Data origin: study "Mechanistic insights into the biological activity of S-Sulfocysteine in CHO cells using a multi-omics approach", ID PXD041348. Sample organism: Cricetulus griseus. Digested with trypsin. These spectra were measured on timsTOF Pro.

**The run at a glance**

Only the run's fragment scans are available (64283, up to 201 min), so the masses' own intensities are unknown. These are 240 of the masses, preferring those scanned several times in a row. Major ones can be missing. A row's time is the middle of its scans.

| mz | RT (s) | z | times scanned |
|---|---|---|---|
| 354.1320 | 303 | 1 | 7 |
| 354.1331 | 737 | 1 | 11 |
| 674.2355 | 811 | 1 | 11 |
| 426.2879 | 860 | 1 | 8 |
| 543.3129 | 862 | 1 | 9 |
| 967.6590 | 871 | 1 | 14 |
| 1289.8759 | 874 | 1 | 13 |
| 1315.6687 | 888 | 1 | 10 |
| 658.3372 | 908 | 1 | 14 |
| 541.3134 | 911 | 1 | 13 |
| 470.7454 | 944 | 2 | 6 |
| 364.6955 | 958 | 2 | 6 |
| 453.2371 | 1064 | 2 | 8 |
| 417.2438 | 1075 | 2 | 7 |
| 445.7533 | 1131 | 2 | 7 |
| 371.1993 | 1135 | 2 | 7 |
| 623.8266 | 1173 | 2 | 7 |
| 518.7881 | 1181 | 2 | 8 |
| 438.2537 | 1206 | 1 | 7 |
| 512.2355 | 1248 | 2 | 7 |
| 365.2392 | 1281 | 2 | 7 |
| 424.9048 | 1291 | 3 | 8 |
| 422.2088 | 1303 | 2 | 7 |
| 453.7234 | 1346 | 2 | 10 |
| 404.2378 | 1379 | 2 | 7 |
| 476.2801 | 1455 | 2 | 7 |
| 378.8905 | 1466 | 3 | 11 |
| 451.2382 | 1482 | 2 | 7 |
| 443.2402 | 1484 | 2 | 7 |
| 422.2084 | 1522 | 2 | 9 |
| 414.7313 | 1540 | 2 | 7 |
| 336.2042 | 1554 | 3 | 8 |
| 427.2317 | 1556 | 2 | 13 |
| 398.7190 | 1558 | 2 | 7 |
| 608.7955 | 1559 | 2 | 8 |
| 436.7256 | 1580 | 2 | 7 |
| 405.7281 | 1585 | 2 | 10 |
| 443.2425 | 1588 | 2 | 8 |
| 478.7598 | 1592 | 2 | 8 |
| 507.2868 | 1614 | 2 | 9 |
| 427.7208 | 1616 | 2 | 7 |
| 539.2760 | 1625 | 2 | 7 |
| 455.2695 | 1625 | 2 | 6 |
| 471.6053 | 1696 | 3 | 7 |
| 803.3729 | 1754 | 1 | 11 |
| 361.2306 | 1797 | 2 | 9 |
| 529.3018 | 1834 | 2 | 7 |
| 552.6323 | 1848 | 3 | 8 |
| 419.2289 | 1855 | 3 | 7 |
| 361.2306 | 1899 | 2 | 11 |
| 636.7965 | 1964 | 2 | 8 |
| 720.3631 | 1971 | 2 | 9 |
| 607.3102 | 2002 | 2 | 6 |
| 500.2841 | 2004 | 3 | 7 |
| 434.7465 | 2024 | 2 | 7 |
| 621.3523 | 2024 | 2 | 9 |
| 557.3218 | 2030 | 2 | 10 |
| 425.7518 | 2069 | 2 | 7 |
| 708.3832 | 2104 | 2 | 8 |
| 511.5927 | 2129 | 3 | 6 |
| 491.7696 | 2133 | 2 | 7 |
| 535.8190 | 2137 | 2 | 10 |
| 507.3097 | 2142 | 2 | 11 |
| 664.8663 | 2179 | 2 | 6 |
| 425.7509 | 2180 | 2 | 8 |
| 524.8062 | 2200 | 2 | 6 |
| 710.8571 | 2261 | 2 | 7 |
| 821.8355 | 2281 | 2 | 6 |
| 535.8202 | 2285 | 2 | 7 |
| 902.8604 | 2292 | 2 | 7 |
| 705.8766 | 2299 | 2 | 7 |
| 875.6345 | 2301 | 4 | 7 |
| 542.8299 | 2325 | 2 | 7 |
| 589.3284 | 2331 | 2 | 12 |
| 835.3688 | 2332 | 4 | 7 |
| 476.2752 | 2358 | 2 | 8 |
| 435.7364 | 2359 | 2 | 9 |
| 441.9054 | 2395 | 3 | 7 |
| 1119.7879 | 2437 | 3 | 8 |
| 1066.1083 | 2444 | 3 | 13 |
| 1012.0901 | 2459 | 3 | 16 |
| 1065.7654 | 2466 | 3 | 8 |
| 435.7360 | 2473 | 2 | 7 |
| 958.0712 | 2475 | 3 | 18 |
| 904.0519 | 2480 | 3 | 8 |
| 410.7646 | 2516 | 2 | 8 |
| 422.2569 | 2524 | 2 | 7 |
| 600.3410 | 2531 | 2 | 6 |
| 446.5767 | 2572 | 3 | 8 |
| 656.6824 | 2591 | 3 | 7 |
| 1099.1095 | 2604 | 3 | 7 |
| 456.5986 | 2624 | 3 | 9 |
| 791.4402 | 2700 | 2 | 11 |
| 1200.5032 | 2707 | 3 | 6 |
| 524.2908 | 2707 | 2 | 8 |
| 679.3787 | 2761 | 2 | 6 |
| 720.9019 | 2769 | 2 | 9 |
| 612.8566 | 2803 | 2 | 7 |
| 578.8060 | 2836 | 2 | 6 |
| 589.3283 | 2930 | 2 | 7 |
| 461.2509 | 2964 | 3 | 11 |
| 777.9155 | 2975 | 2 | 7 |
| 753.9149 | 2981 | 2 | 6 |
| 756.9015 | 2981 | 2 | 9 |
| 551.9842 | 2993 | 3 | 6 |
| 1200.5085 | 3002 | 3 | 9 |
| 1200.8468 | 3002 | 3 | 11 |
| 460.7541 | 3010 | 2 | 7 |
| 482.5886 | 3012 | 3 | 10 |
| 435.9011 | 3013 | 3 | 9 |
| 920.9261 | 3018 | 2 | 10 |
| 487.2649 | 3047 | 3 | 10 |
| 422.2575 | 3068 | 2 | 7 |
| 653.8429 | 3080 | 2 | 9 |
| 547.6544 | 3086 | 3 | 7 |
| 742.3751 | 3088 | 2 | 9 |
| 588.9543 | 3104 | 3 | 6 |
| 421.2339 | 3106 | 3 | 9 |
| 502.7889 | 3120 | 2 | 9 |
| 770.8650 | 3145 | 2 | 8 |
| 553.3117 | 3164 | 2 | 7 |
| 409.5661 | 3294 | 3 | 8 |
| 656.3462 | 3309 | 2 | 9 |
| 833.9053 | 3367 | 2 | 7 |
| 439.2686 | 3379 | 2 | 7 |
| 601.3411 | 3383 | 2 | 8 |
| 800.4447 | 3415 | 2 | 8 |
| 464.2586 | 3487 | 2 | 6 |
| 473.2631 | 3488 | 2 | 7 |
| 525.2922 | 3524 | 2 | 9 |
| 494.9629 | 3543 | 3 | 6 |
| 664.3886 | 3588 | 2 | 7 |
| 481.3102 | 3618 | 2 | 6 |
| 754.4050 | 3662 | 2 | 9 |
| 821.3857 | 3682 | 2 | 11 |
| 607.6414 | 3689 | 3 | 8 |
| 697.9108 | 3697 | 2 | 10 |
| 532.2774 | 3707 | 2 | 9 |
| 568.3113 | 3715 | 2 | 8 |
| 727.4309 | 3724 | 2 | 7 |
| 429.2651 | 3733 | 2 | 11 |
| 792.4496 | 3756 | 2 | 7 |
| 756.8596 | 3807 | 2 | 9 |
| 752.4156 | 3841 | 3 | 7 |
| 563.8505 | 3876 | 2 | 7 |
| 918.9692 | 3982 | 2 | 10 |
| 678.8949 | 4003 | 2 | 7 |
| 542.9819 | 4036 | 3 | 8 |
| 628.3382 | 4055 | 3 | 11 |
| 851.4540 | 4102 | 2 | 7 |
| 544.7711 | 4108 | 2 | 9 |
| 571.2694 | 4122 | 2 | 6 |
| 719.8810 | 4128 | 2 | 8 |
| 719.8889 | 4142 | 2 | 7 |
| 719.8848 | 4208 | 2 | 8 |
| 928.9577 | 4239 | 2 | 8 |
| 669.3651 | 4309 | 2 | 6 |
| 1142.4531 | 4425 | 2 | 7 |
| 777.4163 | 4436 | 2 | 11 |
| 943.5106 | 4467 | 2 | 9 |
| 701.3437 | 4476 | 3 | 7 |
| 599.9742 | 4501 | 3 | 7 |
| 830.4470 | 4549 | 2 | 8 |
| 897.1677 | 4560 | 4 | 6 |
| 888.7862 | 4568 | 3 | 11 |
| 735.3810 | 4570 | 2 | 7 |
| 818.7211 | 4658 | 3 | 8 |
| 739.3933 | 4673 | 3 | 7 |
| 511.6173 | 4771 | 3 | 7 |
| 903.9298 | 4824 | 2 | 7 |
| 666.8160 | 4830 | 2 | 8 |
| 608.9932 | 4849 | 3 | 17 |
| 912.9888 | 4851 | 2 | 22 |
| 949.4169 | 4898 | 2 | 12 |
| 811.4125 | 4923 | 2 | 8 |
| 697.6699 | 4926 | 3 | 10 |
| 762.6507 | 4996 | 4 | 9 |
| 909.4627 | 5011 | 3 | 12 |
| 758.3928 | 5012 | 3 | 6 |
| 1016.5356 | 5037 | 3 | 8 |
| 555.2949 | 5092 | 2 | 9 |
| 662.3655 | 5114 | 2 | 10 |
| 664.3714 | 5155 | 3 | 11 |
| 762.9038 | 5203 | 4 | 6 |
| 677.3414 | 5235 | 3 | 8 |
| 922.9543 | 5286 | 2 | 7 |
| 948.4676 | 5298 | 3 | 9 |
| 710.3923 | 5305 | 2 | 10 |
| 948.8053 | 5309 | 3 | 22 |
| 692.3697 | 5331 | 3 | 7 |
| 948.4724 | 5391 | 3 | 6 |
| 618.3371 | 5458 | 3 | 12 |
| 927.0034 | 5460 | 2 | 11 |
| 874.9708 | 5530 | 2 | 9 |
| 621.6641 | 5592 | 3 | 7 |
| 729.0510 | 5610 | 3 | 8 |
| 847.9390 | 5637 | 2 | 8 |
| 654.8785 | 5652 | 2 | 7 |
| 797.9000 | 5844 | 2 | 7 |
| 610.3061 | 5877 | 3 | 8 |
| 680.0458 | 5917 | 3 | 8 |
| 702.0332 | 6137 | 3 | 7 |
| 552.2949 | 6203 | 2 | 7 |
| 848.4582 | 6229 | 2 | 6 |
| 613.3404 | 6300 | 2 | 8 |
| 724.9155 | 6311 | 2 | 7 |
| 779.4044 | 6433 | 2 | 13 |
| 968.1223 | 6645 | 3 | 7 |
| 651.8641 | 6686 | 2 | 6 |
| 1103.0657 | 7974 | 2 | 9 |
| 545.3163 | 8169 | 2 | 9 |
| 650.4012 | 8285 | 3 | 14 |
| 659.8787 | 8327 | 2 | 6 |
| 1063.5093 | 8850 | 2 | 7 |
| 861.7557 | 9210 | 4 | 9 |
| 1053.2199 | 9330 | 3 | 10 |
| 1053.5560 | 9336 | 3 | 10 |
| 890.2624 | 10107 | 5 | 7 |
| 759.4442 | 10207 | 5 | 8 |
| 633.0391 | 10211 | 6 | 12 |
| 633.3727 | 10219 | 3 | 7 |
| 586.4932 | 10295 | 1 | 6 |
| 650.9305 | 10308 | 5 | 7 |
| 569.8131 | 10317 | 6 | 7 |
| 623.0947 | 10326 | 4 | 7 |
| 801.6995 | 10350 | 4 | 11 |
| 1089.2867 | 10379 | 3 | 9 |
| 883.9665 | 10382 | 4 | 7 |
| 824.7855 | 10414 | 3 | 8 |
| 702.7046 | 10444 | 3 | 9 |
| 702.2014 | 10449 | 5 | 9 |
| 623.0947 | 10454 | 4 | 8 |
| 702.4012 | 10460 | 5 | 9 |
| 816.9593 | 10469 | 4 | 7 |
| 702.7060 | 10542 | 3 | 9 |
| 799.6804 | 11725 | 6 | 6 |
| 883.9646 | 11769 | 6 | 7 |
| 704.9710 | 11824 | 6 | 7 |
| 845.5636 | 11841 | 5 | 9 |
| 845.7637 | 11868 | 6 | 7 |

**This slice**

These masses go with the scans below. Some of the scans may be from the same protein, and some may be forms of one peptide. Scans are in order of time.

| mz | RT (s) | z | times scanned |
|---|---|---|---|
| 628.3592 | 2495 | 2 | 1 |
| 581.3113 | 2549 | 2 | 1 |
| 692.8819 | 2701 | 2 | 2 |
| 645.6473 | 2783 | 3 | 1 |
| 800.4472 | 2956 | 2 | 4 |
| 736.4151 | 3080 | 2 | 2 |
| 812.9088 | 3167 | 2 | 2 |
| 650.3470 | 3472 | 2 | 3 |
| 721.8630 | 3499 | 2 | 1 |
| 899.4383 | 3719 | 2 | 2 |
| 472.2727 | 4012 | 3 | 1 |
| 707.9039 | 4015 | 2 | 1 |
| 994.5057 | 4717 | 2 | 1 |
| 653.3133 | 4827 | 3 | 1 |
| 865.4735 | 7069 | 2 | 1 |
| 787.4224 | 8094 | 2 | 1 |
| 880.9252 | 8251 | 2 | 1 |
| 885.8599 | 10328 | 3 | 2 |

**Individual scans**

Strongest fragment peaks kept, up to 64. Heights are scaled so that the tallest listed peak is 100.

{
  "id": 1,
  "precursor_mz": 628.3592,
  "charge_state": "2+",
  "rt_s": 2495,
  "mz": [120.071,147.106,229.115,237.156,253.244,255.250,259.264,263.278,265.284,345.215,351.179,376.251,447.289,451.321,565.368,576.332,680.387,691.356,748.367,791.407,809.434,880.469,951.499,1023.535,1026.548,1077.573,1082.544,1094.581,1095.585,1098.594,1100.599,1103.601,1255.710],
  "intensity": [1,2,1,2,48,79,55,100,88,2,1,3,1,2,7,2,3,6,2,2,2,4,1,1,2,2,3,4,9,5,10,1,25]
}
Matched peaks:
451.321  y1+ +K(tmtpro)
565.368  y3+ +GG
680.387  y4+ +D
809.434  y5+ +E
880.469  y6+ +A
376.251  b1+ +(tmtpro)-A
447.289  b2+ +A
576.332  b3+ +E
691.356  b4+ +D
1255.710  p+
Assignment: (tmtpro)-AAEDGGK(tmtpro)
Confidence: 90%

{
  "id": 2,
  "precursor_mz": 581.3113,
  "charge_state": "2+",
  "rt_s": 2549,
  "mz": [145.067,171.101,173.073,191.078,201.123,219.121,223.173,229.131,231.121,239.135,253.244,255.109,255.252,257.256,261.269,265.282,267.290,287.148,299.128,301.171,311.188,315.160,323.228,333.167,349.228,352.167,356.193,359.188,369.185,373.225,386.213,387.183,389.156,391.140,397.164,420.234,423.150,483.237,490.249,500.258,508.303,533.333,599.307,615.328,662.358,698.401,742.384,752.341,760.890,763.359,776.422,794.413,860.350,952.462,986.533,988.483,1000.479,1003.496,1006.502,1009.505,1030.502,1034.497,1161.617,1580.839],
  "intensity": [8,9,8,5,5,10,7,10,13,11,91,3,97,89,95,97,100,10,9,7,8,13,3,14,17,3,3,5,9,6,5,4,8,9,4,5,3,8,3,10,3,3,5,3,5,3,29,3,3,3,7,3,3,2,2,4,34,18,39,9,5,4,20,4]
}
Matched peaks:
386.213  y3+ +PNR
500.258  y4+ +N
315.160  y5++ +E
742.384  y6+ +I
420.234  b1+ +(tmtpro)-D
533.333  b2+ +I
662.358  b3+ +E
776.422  b4+ +N
369.185  y3-NH3+
483.237  y4-NH3+
1161.617  p+
Assignment: (tmtpro)-DIENPNR
Confidence: 30%
Also possible: none of these, probability 70%

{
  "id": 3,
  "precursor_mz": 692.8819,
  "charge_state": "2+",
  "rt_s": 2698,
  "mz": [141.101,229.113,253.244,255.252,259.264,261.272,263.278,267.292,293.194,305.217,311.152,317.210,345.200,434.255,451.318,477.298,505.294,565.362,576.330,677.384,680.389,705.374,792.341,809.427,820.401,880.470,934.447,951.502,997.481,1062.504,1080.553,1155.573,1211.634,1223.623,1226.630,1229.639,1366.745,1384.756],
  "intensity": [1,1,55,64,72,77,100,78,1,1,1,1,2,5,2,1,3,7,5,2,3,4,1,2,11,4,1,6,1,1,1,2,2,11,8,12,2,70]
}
Against scan 1, the neutral mass is about 129.05 Da heavier. Recurring here: scan 1's y1+, y3+, y4+, y5+ and y6+. Shifted by that mass: scan 1's b1+ to 505.294 (b2+ here), b2+ to 576.330 (b3+ here), b3+ to 705.374 (b4+ here), b4+ to 820.401 (b5+ here).
Matched peaks:
451.318  y1+ +K(tmtpro)
565.362  y3+ +GG
680.389  y4+ +D
809.427  y5+ +E
880.470  y6+ +A
951.502  y7+ +A
434.255  b1+ +(tmtpro)-E
505.294  b2+ +A
576.330  b3+ +A
705.374  b4+ +E
820.401  b5+ +D
934.447  b7+ +GG
477.298  a2+
1384.756  p+
Assignment: (tmtpro)-EAAEDGGK(tmtpro)
Confidence: 90%

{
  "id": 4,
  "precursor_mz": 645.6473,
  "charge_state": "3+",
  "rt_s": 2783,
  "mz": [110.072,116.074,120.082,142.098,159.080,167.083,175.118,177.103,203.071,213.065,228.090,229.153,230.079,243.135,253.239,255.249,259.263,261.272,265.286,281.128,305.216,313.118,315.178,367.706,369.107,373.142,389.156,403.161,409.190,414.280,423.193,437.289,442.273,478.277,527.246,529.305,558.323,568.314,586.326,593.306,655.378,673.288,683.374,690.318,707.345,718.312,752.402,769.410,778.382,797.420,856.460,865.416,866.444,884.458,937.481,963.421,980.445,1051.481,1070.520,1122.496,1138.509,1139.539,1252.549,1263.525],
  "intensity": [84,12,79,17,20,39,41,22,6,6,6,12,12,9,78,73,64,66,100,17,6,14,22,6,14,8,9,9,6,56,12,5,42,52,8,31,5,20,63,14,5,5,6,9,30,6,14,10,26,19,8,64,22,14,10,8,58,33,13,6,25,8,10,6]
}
Matched peaks:
175.118  y1+ +R
478.277  y4+ +GFV
593.306  y5+ +D
707.345  y6+ +N
778.382  y7+ +A
865.416  y8+ +S
980.445  y9+ +D
1051.481  y10+ +A
1138.509  y11+ +S
1252.549  y12+ +N
442.273  b1+ +(tmtpro)-H
529.305  b2+ +S
586.326  b3+ +G
683.374  b4+ +P
797.420  b5+ +N
884.458  b6+ +S
1070.520  b8+ +AD
690.318  y6-NH3+
963.421  y9-NH3+
568.314  b3-H2O+
866.444  b6-H2O+
937.481  b7-H2O+
527.246  b8-NH3++
1139.539  b9-H2O+
414.280  a1+
558.323  a3+
856.460  a6+
230.079  int. ND
110.072  immonium H
120.082  immonium F
305.216  whole tag
Assignment: (tmtpro)-HSGPNSADSANDGFVR
Confidence: 99%

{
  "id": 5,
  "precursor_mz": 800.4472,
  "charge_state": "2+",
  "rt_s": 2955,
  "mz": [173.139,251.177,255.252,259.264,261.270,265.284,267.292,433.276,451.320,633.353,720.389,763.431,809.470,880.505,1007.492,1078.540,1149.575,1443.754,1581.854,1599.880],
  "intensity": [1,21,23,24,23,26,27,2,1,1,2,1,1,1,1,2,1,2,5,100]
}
Matched peaks:
451.320  y1+ +K(tmtpro)
809.470  y5+
880.505  y6+ +A
433.276  b1+ +(tmtpro)-Q
633.353  b3+ +AE
720.389  b4+ +S
1007.492  b7+ +ASE
1078.540  b8+ +A
1149.575  b9+ +A
1599.880  p+
Assignment: (tmtpro)-QAESASEAAK(tmtpro)
Confidence: 90%

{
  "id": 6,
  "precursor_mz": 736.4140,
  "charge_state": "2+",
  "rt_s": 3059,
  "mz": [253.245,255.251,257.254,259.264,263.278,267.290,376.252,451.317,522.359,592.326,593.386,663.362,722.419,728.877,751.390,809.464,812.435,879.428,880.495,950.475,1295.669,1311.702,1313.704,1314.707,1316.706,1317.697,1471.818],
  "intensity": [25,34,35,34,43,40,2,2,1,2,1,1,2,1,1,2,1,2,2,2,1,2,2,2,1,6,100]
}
Relative to scan 5, the neutral mass is about 128.07 Da lighter. The peaks in common include that scan's y1+, y5+ and y6+. Moved by the same mass: that scan's b4+ to 592.326 (b3+ here), b7+ to 879.428 (b6+ here), b8+ to 950.475 (b7+ here).
Matched peaks:
451.317  y1+ +K(tmtpro)
522.359  y2+ +A
593.386  y3+ +A
809.464  y5+ +SE
880.495  y6+ +A
376.252  b1+ +(tmtpro)-A
592.326  b3+ +ES
663.362  b4+ +A
879.428  b6+ +SE
950.475  b7+ +A
1471.818  p+
Assignment: (tmtpro)-AESASEAAK(tmtpro)
Confidence: 90%

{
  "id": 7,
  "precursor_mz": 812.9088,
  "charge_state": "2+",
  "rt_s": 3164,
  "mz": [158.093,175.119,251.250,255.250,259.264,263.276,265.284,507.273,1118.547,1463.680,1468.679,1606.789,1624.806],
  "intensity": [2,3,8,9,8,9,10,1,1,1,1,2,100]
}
Matched peaks:
175.119  y1+ +R
1118.547  y10+
507.273  b2+ +(tmtpro)-SD
158.093  y1-NH3+
1624.806  p+
Assignment: (tmtpro)-SDGNALTQEETR
Confidence: 60%
Also possible: none of these, probability 40%

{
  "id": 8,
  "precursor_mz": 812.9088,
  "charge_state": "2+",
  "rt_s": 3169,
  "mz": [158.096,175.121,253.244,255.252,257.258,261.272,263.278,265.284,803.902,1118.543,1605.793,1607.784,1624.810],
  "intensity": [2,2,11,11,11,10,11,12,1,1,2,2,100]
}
Matched peaks:
175.121  y1+ +R
1118.543  y10+
803.902  p-H2O++
1624.810  p+
Assignment: (tmtpro)-SDGNALTQEETR
Confidence: 60%
Also possible: none of these, probability 40%

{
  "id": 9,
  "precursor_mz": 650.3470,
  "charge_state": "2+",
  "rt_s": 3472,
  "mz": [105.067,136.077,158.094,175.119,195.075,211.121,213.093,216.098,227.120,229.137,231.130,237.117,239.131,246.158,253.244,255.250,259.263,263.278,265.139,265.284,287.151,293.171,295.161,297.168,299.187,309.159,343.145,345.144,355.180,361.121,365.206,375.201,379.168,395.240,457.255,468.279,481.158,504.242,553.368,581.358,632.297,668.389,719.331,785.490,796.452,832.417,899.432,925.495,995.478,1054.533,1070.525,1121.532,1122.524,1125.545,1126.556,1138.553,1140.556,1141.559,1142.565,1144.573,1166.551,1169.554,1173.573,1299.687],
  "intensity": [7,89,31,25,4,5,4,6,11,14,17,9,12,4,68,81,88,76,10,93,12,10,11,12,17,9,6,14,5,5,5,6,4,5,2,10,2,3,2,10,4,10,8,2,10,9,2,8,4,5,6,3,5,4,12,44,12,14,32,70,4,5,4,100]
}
Matched peaks:
175.119  y1+ +R
246.158  y2+ +A
375.201  y3+ +E
504.242  y4+ +E
632.297  y5+ +Q
719.331  y6+ +S
832.417  y7+ +L
468.279  b1+ +(tmtpro)-Y
581.358  b2+ +L
668.389  b3+ +S
796.452  b4+ +Q
925.495  b5+ +E
1054.533  b6+ +E
158.094  y1-NH3+
553.368  a2+
1299.687  p+
136.077  immonium Y
Assignment: (tmtpro)-YLSQEEAR
Confidence: 99%

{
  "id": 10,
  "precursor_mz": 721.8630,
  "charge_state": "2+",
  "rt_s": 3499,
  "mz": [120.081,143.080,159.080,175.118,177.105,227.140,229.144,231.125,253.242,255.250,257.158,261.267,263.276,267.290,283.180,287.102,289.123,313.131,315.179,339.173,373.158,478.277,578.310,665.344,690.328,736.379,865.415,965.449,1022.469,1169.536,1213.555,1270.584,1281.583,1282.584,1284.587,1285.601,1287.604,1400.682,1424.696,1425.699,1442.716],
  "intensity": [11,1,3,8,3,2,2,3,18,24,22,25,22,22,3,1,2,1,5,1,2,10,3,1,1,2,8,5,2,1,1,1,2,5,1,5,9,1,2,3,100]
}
Against scan 4, the neutral mass is about 492.21 Da lighter. Recurring here: scan 4's y1+, y4+ and y8+. Shifted by that mass: scan 4's b8+ to 578.310 (b3+ here).
Matched peaks:
175.118  y1+ +R
478.277  y4+ +GFV
865.415  y8+
578.310  b3+ +(tmtpro)-SAD
665.344  b4+ +S
736.379  b5+ +A
965.449  b7+ +ND
1022.469  b8+ +G
1169.536  b9+ +F
257.158  y2-NH3+
1442.716  p+
120.081  immonium F
Assignment: (tmtpro)-SADSANDGFVR
Confidence: 99%

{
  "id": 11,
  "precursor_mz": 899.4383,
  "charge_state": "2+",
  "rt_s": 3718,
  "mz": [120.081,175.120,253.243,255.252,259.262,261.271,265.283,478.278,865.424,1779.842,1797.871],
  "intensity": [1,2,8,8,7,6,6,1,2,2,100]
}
Relative to scan 4, this peptide measures about 137.06 Da lighter. Shared peaks include scan 4's y1+, y4+ and y8+.
Matched peaks:
175.120  y1+ +R
478.278  y4+ +GFV
865.424  y8+
1797.871  p+
120.081  immonium F
Assignment: (tmtpro)-SGPNSADSANDGFVR
Confidence: 60%
Also possible: none of these, probability 40%

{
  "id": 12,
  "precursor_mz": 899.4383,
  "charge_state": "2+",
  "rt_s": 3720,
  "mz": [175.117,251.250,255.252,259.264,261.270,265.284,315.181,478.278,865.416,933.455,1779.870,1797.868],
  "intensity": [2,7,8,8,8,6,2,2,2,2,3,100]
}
Compared with scan 4, the neutral mass is about 137.06 Da lighter. Shared peaks include scan 4's y1+, y4+ and y8+. Moved by the same mass: scan 4's b8+ to 933.455 (b7+ here).
Matched peaks:
175.117  y1+ +R
478.278  y4+ +GFV
865.416  y8+
933.455  b7+
1797.868  p+
Assignment: (tmtpro)-SGPNSADSANDGFVR
Confidence: 60%
Also possible: none of these, probability 40%

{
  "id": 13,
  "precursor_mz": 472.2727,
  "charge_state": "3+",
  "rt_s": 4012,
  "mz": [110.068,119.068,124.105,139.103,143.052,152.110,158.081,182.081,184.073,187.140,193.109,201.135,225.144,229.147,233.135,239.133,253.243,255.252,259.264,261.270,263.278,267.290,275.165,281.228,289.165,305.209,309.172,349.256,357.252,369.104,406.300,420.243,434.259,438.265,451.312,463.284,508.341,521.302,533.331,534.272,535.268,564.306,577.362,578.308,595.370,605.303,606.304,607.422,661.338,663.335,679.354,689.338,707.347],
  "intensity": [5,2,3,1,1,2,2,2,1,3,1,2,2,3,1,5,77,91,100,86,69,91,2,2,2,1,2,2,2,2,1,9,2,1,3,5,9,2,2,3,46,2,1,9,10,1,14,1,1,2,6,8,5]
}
Matched peaks:
451.312  y1+ +K(tmtpro)
508.341  y2+ +G
595.370  y3+ +S
420.243  b1+ +(tmtpro)-D
535.268  b2+ +D
606.304  b3+ +A
707.347  b4+ +T
577.362  y3-H2O+
689.338  b4-H2O+
578.308  a3+
679.354  a4+
Assignment: (tmtpro)-DDATLSGK(tmtpro)
Confidence: 99%

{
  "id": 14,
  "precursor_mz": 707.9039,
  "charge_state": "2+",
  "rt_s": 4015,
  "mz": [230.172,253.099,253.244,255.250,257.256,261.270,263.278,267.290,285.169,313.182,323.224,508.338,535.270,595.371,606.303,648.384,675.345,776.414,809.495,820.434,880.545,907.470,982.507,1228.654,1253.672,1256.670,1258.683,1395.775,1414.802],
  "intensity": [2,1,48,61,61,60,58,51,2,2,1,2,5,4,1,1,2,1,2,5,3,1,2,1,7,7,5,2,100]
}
The same neutral mass as scan 13, in a different charge state and at about the same time. Recurring here: scan 13's b2+, b3+, y2+ and y3+.
Matched peaks:
508.338  y2+ +GK(tmtpro)
595.371  y3+ +S
809.495  y5+ +TL
880.545  y6+ +A
535.270  b2+ +(tmtpro)-DD
606.303  b3+ +A
820.434  b5+ +TL
907.470  b6+ +S
1414.802  p+
Assignment: (tmtpro)-DDATLSGK(tmtpro)
Confidence: 90%

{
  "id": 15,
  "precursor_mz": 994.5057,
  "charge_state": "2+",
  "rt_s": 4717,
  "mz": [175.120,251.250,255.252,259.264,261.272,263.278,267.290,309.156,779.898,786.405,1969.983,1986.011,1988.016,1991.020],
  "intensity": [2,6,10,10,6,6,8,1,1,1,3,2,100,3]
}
Matched peaks:
175.120  y1+ +R
786.405  y8+
1988.016  p+
Assignment: (tmtpro)-ENC(cam)PVLGQPGEASAVR
Confidence: 60%
Also possible: none of these, probability 40%

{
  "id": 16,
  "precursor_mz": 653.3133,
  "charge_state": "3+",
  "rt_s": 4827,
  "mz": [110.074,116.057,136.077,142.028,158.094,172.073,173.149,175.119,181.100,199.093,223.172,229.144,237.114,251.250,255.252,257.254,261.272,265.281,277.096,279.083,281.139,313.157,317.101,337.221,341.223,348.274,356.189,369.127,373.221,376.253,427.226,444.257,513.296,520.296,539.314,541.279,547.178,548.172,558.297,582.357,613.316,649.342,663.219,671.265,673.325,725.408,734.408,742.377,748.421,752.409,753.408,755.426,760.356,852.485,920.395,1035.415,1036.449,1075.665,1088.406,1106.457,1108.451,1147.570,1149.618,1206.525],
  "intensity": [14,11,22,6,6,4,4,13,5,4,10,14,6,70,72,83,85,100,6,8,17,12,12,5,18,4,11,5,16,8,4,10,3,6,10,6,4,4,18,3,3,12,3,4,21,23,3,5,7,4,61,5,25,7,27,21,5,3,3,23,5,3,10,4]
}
Matched peaks:
175.119  y1+ +R
373.221  y3+ +PT
444.257  y4+ +A
558.297  y5+ +N
673.325  y6+ +D
760.356  y7+ +S
920.395  y8+ +C(cam)
1035.415  y9+ +D
1106.457  y10+ +A
376.253  b1+ +(tmtpro)-A
539.314  b2+ +Y
753.408  b4+ +DV
852.485  b5+ +V
158.094  y1-NH3+
356.189  y3-NH3+
427.226  y4-NH3+
541.279  y5-NH3+
136.077  immonium Y
Assignment: (tmtpro)-AYDVVADC(cam)SDNAPTR
Confidence: 99%

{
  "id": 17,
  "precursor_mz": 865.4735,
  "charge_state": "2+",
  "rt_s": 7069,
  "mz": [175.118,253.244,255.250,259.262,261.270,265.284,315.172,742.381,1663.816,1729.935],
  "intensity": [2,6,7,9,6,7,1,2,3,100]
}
Matched peaks:
175.118  y1+ +R
742.381  y6+
1729.935  p+
Assignment: (tmtpro)-GVEGLIDIENPNR
Confidence: 60%
Also possible: none of these, probability 40%

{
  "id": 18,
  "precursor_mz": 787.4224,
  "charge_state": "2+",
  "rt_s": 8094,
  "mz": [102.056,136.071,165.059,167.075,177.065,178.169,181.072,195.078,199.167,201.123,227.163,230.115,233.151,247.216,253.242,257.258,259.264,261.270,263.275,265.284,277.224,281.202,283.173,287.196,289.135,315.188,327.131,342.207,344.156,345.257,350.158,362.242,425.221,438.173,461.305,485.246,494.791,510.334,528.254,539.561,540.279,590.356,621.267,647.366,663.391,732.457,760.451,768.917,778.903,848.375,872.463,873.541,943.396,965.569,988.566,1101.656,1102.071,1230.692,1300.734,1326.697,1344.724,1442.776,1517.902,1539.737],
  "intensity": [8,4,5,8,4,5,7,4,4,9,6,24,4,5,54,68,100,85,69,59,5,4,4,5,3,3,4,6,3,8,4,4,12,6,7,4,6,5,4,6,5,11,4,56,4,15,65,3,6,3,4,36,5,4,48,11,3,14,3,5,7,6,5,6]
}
Matched peaks:
230.115  y2+ +PN
344.156  y3+ +N
362.242  b1+ +(tmtpro)-G
461.305  b2+ +V
590.356  b3+ +E
647.366  b4+ +G
760.451  b5+ +L
873.541  b6+ +I
988.566  b7+ +D
1101.656  b8+ +I
1230.692  b9+ +E
1344.724  b10+ +N
327.131  y3-NH3+
1326.697  b10-H2O+
732.457  a5+
778.903  p-NH3++
102.056  immonium E
Assignment: (tmtpro)-GVEGLIDIENPN
Confidence: 99%

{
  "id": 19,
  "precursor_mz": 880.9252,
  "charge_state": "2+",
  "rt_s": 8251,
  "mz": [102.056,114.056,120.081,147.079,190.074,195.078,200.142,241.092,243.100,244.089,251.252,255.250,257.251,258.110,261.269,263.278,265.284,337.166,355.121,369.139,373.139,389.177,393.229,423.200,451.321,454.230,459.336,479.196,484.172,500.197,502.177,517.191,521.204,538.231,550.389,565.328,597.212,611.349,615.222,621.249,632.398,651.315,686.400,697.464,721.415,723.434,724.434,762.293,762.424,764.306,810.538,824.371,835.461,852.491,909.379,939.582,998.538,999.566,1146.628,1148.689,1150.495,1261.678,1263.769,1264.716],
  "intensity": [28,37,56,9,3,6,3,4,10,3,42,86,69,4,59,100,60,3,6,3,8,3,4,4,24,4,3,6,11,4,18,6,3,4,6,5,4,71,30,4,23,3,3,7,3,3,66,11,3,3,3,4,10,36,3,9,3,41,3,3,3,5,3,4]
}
Matched peaks:
451.321  y1+ +K(tmtpro)
611.349  y2+ +C(cam)
724.434  y3+ +L
852.491  y4+ +Q
999.566  y5+ +F
1146.628  y6+ +F
1261.678  y7+ +D
114.056  b1+ +(ac)-A
243.100  b2+ +E
500.197  b4+ +EQ
615.222  b5+ +D
762.293  b6+ +F
909.379  b7+ +F
1150.495  b9+ +QL
835.461  y4-NH3+
597.212  b5-H2O+
423.200  int. FFQ
502.177  int. EEQD
538.231  int. QDFF
102.056  immonium E
120.081  immonium F
Assignment: (ac)-AEEQDFFQLC(cam)K(tmtpro)
Confidence: 99%

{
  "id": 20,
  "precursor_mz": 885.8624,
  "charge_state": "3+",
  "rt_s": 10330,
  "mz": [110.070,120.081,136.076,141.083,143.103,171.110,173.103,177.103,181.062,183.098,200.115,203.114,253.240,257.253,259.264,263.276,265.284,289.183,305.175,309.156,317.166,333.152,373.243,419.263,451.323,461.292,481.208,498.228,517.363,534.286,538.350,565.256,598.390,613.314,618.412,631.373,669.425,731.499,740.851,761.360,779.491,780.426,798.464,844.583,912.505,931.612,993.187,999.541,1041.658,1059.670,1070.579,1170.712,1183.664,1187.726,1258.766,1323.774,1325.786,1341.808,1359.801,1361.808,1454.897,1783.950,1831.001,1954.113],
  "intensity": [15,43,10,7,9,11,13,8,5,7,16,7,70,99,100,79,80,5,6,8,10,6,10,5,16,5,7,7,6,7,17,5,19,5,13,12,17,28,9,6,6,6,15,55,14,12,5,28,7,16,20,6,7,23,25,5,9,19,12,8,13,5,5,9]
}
Matched peaks:
451.323  y1+ +K(tmtpro)
598.390  y2+ +F
669.425  y3+ +A
798.464  y4+ +E
912.505  y5+ +N
999.541  y6+ +S
1070.579  y7+ +A
1183.664  y8+ +L
517.363  b2+ +(tmtpro)-LV
618.412  b3+ +T
731.499  b4+ +L
844.583  b5+ +I
931.612  b6+ +S
1059.670  b7+ +Q
1187.726  b8+ +Q
1258.766  b9+ +A
1359.801  b10+ +T
1041.658  b7-H2O+
1170.712  b8-NH3+
1341.808  b10-H2O+
1454.897  b11-H2O+
120.081  immonium F
Assignment: (tmtpro)-LVTLISQQATLLASNEAFK(tmtpro)
Confidence: 90%

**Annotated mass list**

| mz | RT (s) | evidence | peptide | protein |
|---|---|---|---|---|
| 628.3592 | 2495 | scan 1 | (tmtpro)-AAEDGGK(tmtpro) | Bcap31 |
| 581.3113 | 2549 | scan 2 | (tmtpro)-DIENPNR (only a guess) | Heat-and acid-stable phosphoprotein (A0A061I927), if the peptide is right |
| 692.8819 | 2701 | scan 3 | (tmtpro)-EAAEDGGK(tmtpro) | Bcap31 |
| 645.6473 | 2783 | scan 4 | (tmtpro)-HSGPNSADSANDGFVR | Hnrnpf |
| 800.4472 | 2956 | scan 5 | (tmtpro)-QAESASEAAK(tmtpro) | Bcap31 |
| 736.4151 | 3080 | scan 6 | (tmtpro)-AESASEAAK(tmtpro) | Bcap31 |
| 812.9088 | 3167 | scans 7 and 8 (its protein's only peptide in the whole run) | (tmtpro)-SDGNALTQEETR (uncertain) | CD109 antigen (A0A061I994), if the peptide is right (rests on one peptide) |
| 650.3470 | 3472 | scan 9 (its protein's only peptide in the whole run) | (tmtpro)-YLSQEEAR | Naxe (rests on one peptide) |
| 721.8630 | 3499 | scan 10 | (tmtpro)-SADSANDGFVR | Hnrnpf |
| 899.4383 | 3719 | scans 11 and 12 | (tmtpro)-SGPNSADSANDGFVR (uncertain) | Hnrnpf, if the peptide is right |
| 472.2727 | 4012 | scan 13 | (tmtpro)-DDATLSGK(tmtpro) | Heat-and acid-stable phosphoprotein (A0A061I927) |
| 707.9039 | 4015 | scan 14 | (tmtpro)-DDATLSGK(tmtpro) | Heat-and acid-stable phosphoprotein (A0A061I927) |
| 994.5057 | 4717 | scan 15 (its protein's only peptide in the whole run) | (tmtpro)-ENC(cam)PVLGQPGEASAVR (uncertain) | TK1, if the peptide is right (rests on one peptide) |
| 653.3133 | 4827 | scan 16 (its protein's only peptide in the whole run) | (tmtpro)-AYDVVADC(cam)SDNAPTR | MOCS3 (rests on one peptide) |
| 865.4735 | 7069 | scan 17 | (tmtpro)-GVEGLIDIENPNR (uncertain) | Heat-and acid-stable phosphoprotein (A0A061I927), if the peptide is right |
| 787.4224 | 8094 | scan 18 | (tmtpro)-GVEGLIDIENPN | Heat-and acid-stable phosphoprotein (A0A061I927) |
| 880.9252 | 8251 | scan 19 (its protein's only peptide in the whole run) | (ac)-AEEQDFFQLC(cam)K(tmtpro) | Klhl22 (rests on one peptide) |
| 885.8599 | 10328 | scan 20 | (tmtpro)-LVTLISQQATLLASNEAFK(tmtpro) | Bcap31 |

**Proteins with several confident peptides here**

- Scans 1, 3, 5, 6 and 20: 5 peptides of B-cell receptor-associated protein (Bcap31, G3HSX3). These scans cover residues 119-137, 139-148 and 160-167 of its 245 residues.
- Scans 4 and 10: 2 peptides of Heterogeneous nuclear ribonucleoprotein F (Hnrnpf, A0A8C2M9S5). These scans cover residues 99-114 of its 415 residues. Scans 11 and 12 may belong here too.
- Scans 13, 14 and 18: 2 peptides of Heat-and acid-stable phosphoprotein (H671_4g11474, A0A061I927). These scans cover residues 96-107 and 185-192 of its 201 residues. Scans 2 and 17 may belong here too.